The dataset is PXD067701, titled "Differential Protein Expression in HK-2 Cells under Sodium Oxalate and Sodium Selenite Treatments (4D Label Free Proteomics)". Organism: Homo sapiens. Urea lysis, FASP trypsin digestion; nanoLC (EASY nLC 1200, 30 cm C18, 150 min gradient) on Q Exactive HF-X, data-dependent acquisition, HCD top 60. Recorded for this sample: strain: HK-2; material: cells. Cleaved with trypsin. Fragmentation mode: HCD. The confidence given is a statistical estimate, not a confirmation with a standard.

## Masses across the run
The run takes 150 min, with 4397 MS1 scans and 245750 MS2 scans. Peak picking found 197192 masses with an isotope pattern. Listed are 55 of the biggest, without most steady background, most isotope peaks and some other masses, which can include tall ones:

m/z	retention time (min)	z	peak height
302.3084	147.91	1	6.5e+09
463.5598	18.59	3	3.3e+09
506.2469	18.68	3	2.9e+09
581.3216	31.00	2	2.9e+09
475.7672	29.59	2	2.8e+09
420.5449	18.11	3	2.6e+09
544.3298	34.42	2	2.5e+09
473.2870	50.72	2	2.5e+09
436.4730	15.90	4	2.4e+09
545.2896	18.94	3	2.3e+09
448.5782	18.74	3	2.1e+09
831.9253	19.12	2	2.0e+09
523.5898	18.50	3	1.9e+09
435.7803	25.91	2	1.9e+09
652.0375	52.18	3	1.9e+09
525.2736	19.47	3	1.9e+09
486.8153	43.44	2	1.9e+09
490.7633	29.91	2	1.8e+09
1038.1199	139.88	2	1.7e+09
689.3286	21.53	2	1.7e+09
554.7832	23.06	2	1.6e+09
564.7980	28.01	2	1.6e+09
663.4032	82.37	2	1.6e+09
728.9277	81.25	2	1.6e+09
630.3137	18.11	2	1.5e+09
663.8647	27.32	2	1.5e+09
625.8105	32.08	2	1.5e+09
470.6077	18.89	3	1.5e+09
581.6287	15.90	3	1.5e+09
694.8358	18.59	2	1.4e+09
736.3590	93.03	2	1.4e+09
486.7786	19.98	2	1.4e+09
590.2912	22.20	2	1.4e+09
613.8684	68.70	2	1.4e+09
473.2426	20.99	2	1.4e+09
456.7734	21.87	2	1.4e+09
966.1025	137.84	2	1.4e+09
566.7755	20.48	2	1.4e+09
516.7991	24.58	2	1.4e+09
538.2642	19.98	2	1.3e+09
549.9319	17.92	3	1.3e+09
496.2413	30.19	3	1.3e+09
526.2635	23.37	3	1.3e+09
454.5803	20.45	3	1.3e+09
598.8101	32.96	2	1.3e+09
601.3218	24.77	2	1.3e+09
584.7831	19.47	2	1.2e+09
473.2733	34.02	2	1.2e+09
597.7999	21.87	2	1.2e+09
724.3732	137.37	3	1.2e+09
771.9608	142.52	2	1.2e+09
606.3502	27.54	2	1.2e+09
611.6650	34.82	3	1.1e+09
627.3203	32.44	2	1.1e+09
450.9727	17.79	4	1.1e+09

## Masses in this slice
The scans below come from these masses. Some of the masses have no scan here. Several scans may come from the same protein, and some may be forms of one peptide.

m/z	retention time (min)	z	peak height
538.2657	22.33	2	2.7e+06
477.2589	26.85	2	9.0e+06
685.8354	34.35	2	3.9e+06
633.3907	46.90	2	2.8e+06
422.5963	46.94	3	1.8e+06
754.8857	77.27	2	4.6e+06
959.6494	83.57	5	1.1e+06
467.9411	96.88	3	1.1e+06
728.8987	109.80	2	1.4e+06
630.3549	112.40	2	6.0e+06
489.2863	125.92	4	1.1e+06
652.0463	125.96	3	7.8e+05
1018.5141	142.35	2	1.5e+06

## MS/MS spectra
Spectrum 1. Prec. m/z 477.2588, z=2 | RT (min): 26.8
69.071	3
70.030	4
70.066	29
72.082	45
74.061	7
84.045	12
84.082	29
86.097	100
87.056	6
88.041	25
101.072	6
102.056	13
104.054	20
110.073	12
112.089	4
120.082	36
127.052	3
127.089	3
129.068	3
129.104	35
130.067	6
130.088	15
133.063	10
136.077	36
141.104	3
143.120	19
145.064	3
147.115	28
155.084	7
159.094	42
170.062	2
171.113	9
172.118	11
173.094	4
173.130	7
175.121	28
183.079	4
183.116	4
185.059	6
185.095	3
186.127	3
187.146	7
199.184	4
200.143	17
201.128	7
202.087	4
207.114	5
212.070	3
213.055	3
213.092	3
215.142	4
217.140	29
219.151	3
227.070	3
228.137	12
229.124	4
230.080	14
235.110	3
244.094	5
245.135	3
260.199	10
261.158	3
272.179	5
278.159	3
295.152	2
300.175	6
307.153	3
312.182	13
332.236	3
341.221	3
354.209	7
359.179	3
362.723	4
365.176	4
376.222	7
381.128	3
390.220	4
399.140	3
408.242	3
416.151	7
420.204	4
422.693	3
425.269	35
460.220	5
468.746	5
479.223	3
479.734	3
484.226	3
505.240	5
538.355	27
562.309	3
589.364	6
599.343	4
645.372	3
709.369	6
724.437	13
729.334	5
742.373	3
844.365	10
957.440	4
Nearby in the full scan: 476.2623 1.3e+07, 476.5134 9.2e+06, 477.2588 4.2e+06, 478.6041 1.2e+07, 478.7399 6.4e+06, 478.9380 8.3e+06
Putative peptide: DNWILHR
Certainty: 98%
Peak identities: 86.097 is imm. L/I, 87.056 is imm. N, 88.041 is a1, 110.073 is imm. H, 112.089 is imm. R-NH3, 159.094 is imm. W, 175.121 is y1, 202.087 is a2, 212.070 is b2-H2O, 213.055 is b2-NH3, 230.080 is b2, 295.152 is y2-NH3, 312.182 is y2, 354.209 is y5-NH3 2+, 362.723 is y5 2+, 399.140 is b3-NH3, 408.242 is y3-NH3, 425.269 is y3, 468.746 is precursor-NH3 2+, 538.355 is y4, 724.437 is y5

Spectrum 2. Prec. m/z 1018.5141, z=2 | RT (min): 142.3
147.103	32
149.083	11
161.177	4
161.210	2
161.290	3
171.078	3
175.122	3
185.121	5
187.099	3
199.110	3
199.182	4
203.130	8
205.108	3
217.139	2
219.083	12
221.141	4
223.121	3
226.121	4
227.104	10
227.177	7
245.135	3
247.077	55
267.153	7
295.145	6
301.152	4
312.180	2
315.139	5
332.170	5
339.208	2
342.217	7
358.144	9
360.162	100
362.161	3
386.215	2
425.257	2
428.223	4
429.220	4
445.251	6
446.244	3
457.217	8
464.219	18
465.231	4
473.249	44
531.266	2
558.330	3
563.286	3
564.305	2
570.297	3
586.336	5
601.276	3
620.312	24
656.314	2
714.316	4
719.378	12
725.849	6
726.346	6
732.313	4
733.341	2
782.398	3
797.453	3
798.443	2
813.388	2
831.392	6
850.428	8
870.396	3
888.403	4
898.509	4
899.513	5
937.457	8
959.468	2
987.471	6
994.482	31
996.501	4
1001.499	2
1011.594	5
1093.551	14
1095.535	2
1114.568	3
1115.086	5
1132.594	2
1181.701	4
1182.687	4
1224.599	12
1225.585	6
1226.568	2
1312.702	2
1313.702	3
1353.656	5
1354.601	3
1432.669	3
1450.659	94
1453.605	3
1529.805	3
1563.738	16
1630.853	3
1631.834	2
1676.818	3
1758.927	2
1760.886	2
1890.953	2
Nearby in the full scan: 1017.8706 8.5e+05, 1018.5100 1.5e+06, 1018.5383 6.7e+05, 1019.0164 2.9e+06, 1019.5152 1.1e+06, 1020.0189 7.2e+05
Putative peptide: DMIILPEMVGSMVGVYN(-17.03)GK
Certainty: 70%
Peak identities: 199.110 is int PE-CO, 199.182 is int II-CO, 217.139 is int MI-CO, 219.083 is a2, 227.104 is int PE, 227.177 is int II, 245.135 is int MI, 247.077 is b2, 301.152 is y3, 332.170 is a3, 360.162 is b3, 445.251 is a4, 457.217 is int PEMV, 464.219 is y4, 473.249 is b4, 563.286 is y5, 586.336 is b5, 601.276 is int PEMVGS, 620.312 is y6, 719.378 is y7, 725.849 is y14 2+, 726.346 is y14 2+ isotope, 782.398 is y15 2+, 850.428 is y8, 937.457 is y9, 994.482 is y10, 1093.551 is y11, 1224.599 is y12, 1353.656 is y13, 1432.669 is y14-H2O, 1450.659 is y14

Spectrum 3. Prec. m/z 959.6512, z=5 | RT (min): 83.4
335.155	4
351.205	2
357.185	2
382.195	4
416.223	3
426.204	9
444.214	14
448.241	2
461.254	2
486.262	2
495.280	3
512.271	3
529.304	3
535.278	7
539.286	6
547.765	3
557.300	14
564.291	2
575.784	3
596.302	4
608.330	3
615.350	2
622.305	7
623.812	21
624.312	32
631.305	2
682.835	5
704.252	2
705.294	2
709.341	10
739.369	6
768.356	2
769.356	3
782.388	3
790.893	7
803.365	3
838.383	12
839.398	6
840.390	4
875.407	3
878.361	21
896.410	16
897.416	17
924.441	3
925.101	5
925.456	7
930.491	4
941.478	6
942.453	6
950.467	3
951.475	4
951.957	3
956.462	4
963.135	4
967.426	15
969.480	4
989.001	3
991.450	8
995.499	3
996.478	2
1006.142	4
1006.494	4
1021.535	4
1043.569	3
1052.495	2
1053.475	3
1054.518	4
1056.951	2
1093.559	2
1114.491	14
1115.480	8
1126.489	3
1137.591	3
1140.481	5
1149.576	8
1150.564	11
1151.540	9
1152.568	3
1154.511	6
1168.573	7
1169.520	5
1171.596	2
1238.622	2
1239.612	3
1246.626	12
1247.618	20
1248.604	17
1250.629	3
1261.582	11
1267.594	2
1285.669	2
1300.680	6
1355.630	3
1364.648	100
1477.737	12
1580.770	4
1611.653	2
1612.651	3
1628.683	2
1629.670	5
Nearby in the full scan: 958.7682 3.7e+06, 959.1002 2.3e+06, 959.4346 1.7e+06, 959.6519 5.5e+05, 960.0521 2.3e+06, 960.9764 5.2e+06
Putative peptide: LMHLTSEELNPNPDKEKPPC(+57.02)NAQELEEC(+57.02)DIFFEESSSLC(+57.02)R picked at isotope +1
Certainty: 85%
Peak identities: 335.155 is y2, 382.195 is b3, 448.241 is y3, 495.280 is b4, 535.278 is y4, 575.784 is b10-H2O 2+, 622.305 is y5, 624.312 is b11-H2O 2+, 709.341 is y6, 838.383 is y7, 839.398 is b22 3+, 925.101 is b24 3+, 967.426 is y8, 989.001 is b17 2+, 1054.518 is b9, 1114.491 is y9, 1150.564 is b10-H2O, 1151.540 is b10-NH3, 1168.573 is b10, 1247.618 is b11-H2O, 1248.604 is b11-NH3, 1261.582 is y10

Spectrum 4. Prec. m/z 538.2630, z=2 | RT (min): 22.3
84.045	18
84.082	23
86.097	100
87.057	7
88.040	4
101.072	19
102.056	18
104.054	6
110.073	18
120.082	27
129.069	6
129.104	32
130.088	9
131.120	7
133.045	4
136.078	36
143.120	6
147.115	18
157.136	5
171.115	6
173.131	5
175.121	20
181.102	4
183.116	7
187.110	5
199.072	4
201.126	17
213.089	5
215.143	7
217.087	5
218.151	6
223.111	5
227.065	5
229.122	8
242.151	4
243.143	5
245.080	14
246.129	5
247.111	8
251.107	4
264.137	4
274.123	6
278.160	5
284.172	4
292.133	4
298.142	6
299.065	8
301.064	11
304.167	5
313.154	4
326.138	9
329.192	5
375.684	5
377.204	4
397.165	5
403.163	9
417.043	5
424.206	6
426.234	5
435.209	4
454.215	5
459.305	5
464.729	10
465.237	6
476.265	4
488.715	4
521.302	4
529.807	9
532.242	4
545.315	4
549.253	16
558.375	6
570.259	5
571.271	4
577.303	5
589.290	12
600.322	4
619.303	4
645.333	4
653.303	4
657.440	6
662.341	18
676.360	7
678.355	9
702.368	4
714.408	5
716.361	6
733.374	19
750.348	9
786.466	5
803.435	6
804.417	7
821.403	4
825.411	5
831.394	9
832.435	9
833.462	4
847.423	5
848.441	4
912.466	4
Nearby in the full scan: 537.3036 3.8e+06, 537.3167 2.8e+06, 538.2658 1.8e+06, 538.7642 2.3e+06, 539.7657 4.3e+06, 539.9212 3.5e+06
Putative peptide: FPDEVDTPR
Certainty: 45%
Runners-up: EVPPPYDMK, 5%
Different peptides fit this precursor.
Peak identities, taking the likeliest candidate: 84.045 is imm. E-H2O, 88.040 is imm. D, 102.056 is imm. E, 120.082 is imm. F, 175.121 is y1, 464.729 is y8 2+, 570.259 is b5-H2O, 716.361 is y6, 831.394 is y7

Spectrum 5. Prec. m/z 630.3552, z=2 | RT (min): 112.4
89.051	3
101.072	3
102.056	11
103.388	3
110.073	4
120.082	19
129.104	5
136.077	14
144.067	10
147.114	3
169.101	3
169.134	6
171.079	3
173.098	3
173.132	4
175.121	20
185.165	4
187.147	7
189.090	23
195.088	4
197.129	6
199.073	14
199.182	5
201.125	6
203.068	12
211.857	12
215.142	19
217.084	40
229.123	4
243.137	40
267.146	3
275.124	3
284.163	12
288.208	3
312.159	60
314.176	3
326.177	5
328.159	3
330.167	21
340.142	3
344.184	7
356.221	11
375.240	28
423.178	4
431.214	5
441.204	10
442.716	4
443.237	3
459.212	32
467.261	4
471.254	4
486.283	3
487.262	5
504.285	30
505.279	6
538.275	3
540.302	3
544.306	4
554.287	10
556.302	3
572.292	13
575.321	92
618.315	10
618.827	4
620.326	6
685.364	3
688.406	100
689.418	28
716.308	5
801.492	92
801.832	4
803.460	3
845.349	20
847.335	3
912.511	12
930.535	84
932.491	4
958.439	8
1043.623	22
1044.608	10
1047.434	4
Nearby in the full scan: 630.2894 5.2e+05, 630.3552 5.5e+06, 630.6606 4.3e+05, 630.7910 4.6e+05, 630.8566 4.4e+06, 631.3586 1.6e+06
Putative peptide: TLDEILQEK(+43.01)K
Certainty: 80%
Runners-up: TLDEILQEKK(+43.01), 5%
Same sequence; the site is what is uncertain.
Peak identities, taking the likeliest candidate: 101.072 is imm. Q, 102.056 is imm. E, 129.104 is y1-H2O, 147.114 is y1, 187.147 is a2, 197.129 is b2-H2O, 215.142 is b2, 243.137 is int EI, 312.159 is b3-H2O, 330.167 is b3, 356.221 is int EIL, 441.204 is b4-H2O, 459.212 is b4, 544.306 is a5, 554.287 is b5-H2O, 572.292 is b5, 575.321 is y4, 688.406 is y5, 801.492 is y6, 912.511 is y7-H2O, 930.535 is y7

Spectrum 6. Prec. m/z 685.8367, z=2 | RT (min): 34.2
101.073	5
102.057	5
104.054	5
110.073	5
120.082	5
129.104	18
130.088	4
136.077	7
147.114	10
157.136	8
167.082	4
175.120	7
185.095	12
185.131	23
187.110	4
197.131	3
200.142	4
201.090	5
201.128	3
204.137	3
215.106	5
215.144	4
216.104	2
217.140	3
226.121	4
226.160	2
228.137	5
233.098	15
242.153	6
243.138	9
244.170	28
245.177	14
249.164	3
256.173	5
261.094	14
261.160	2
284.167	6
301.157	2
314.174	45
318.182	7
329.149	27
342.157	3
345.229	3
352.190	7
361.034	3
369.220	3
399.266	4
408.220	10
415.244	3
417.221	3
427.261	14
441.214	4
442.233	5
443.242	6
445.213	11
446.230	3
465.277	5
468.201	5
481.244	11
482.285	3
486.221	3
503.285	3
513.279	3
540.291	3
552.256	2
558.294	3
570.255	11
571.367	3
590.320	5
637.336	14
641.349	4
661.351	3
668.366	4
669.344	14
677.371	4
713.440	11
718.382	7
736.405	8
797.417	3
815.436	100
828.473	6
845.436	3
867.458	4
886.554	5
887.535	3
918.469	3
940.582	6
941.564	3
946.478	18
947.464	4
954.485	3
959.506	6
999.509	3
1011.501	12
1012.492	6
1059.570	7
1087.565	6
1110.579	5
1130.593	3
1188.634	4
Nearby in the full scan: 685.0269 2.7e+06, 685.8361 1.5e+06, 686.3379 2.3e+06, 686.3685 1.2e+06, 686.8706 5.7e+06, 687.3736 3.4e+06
Putative peptide: EMVGSMVGVYNGK
Certainty: 99%
Peak identities: 102.057 is a1, 104.054 is imm. M, 129.104 is y1-H2O, 130.088 is y1-NH3, 136.077 is imm. Y, 147.114 is y1, 187.110 is y2-NH3, 204.137 is y2, 233.098 is a2, 261.094 is b2, 301.157 is y3-NH3, 318.182 is y3, 342.157 is b3-H2O, 481.244 is y4, 637.336 is y6, 736.405 is y7, 867.458 is y8, 954.485 is y9, 1011.501 is y10, 1110.579 is y11

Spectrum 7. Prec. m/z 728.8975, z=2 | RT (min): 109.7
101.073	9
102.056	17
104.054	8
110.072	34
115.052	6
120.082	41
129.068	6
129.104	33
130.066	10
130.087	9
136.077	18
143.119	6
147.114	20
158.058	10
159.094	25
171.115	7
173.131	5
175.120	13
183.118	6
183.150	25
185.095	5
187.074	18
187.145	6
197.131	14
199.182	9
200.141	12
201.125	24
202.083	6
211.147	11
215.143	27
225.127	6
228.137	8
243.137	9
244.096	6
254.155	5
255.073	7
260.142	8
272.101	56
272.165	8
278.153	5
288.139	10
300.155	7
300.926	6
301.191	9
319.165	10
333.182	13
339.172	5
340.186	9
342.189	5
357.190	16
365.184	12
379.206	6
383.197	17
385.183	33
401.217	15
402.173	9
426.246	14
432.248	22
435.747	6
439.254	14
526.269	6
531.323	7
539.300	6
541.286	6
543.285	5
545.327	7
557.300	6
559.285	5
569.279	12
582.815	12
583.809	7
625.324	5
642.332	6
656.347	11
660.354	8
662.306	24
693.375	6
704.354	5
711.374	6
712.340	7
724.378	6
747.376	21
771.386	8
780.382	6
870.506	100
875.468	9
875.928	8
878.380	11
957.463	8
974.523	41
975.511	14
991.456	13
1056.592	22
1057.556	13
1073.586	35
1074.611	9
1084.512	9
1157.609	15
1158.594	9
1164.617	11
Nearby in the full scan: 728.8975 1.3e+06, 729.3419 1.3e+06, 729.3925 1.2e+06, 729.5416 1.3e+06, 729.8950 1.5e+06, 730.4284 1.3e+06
Putative peptide: EGLTWPELVIGDK
Certainty: 99%
Peak identities: 102.056 is a1, 129.104 is y1-H2O, 130.087 is y1-NH3, 147.114 is y1, 159.094 is imm. W, 187.074 is b2, 272.165 is a3, 300.155 is b3, 319.165 is y3, 383.197 is b4-H2O, 432.248 is y4, 435.747 is y8 2+, 526.269 is int WPEL, 531.323 is y5, 569.279 is b5-H2O, 870.506 is y8, 1056.592 is y9, 1157.609 is y10

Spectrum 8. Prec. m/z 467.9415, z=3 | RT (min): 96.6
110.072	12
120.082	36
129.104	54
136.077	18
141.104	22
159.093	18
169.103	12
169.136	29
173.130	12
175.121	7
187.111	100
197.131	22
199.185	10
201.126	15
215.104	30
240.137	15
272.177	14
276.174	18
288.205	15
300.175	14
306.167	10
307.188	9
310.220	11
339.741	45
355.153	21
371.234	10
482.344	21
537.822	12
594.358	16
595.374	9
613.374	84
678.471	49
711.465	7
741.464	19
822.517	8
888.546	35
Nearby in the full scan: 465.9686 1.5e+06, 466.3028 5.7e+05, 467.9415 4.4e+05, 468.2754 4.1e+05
Putative peptide: DVLWFKPVELR
Certainty: 99%
Peak identities: 120.082 is imm. F, 159.093 is imm. W, 169.136 is int PV-CO, 175.121 is y1, 187.111 is a2, 197.131 is int PV, 215.104 is b2, 272.177 is int LW-CO, 276.174 is int FK, 288.205 is y2, 300.175 is int LW, 307.188 is y5 2+, 371.234 is y6 2+, 537.822 is y8 2+, 594.358 is y9 2+, 613.374 is y5, 741.464 is y6, 888.546 is y7

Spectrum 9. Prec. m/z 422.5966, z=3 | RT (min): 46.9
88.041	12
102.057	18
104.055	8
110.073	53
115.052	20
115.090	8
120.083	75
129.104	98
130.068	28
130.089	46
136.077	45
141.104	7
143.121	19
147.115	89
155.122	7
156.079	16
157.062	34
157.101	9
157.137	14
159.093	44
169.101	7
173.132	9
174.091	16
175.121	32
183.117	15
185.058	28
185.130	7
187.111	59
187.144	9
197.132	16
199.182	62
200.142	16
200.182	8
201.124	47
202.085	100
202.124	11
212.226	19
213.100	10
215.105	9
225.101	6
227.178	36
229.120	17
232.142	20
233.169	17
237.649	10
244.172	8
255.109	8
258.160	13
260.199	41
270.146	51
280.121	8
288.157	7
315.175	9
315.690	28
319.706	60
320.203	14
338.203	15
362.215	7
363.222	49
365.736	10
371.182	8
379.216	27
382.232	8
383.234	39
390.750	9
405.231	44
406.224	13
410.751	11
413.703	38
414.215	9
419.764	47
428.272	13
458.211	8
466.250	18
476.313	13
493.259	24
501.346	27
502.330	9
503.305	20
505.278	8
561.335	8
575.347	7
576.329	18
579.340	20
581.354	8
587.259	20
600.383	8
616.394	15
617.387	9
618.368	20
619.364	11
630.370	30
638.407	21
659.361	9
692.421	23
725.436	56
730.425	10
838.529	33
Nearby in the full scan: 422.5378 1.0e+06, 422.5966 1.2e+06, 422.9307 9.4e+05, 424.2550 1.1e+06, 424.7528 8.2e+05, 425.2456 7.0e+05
Putative peptide: SNLLLSHAGILK
Certainty: 99%
Peak identities: 110.073 is imm. H, 129.104 is y1-H2O, 130.089 is y1-NH3, 147.115 is y1, 174.091 is a2, 185.058 is b2-NH3, 187.144 is y3 2+, 202.085 is b2, 260.199 is y2, 315.175 is b3, 319.706 is y6 2+, 363.222 is y7 2+, 410.751 is y8-H2O 2+, 419.764 is y8 2+, 476.313 is y9 2+, 501.346 is y5, 581.354 is y11-NH3 2+, 638.407 is y6, 725.436 is y7, 838.529 is y8

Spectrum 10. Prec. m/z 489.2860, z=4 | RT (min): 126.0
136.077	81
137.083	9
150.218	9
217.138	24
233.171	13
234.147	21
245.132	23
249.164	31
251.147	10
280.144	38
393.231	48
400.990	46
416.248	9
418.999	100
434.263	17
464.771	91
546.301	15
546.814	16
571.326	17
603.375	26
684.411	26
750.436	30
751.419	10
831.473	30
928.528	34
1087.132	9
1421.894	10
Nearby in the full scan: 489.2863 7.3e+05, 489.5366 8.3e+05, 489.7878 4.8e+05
Putative peptide: AAHIPLFLYPFLHTVSK
Certainty: 99%
Peak identities: 136.077 is imm. Y, 217.138 is int PF-CO, 234.147 is y2, 245.132 is int PF, 280.144 is b3, 393.231 is b4, 416.248 is y7 2+, 434.263 is y4, 464.771 is y8 2+, 546.301 is y9 2+, 571.326 is y5, 603.375 is b6, 684.411 is y6, 750.436 is b7, 831.473 is y7, 928.528 is y8

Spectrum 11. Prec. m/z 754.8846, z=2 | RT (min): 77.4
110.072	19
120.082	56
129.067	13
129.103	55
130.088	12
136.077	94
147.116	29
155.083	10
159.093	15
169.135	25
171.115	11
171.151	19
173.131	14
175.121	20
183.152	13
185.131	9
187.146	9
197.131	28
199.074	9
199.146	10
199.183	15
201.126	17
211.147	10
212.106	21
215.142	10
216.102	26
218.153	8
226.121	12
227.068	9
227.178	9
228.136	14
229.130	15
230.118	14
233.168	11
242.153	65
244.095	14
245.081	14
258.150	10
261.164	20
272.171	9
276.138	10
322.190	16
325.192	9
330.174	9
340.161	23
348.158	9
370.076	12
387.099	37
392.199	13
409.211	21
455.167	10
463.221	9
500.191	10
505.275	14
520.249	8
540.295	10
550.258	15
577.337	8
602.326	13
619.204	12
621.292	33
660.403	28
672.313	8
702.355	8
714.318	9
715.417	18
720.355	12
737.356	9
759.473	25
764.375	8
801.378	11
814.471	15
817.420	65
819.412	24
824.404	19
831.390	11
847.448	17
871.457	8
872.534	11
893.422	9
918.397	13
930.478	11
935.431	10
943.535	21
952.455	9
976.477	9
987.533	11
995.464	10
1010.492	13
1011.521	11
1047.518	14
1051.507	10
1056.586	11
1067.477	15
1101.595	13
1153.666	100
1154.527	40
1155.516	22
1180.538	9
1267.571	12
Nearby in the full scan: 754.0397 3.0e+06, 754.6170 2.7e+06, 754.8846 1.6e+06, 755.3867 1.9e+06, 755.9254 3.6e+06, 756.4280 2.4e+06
Putative peptide: GALLSDQGFDLMNK
Certainty: 99%
Peak identities: 120.082 is imm. F, 129.067 is b2, 129.103 is y1-H2O, 130.088 is y1-NH3, 147.116 is y1, 242.153 is b3, 392.199 is y3, 505.275 is y4, 824.404 is y7, 935.431 is y8-NH3, 952.455 is y8, 1067.477 is y9, 1154.527 is y10

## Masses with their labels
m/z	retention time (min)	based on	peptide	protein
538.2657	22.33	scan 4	FPDEVDTPR (only a guess)	TSR1, if the peptide is right
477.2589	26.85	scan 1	DNWILHR	CDK11A (or a close relative)
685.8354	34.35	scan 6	EMVGSMVGVYNGK	RPS15
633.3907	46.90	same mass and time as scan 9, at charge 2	SNLLLSHAGILK	CDK11A (or a close relative)
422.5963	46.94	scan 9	SNLLLSHAGILK	CDK11A (or a close relative)
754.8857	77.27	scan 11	GALLSDQGFDLMNK	CDK11A (or a close relative)
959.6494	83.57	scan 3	LMHLTSEELNPNPDKEKPPC(+57.02)NAQELEEC(+57.02)DIFFEESSSLC(+57.02)R picked at isotope +1	NUDCD1
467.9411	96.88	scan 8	DVLWFKPVELR	TSR1
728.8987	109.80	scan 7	EGLTWPELVIGDK	NUDCD1
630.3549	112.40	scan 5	TLDEILQEK(+43.01)K (site uncertain)	CDK11A (or a close relative)
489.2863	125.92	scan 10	AAHIPLFLYPFLHTVSK	CNOT9
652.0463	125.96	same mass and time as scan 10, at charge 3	AAHIPLFLYPFLHTVSK	CNOT9
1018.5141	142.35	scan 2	DMIILPEMVGSMVGVYN(-17.03)GK (uncertain)	RPS15, if the peptide is right

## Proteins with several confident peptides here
- Scans 1, 5, 9 and 11: 4 peptides of Cyclin-dependent kinase 11A (CDK11A, Q9UQ88). These scans cover residues 12-21, 543-549, 554-565 and 677-690 of its 783 residues. Each could also come from a close relative.
- Scans 3 and 7: 2 peptides of NudC domain-containing protein 1 (NUDCD1, Q96RS6). These scans cover residues 353-365 and 383-422 of its 583 residues.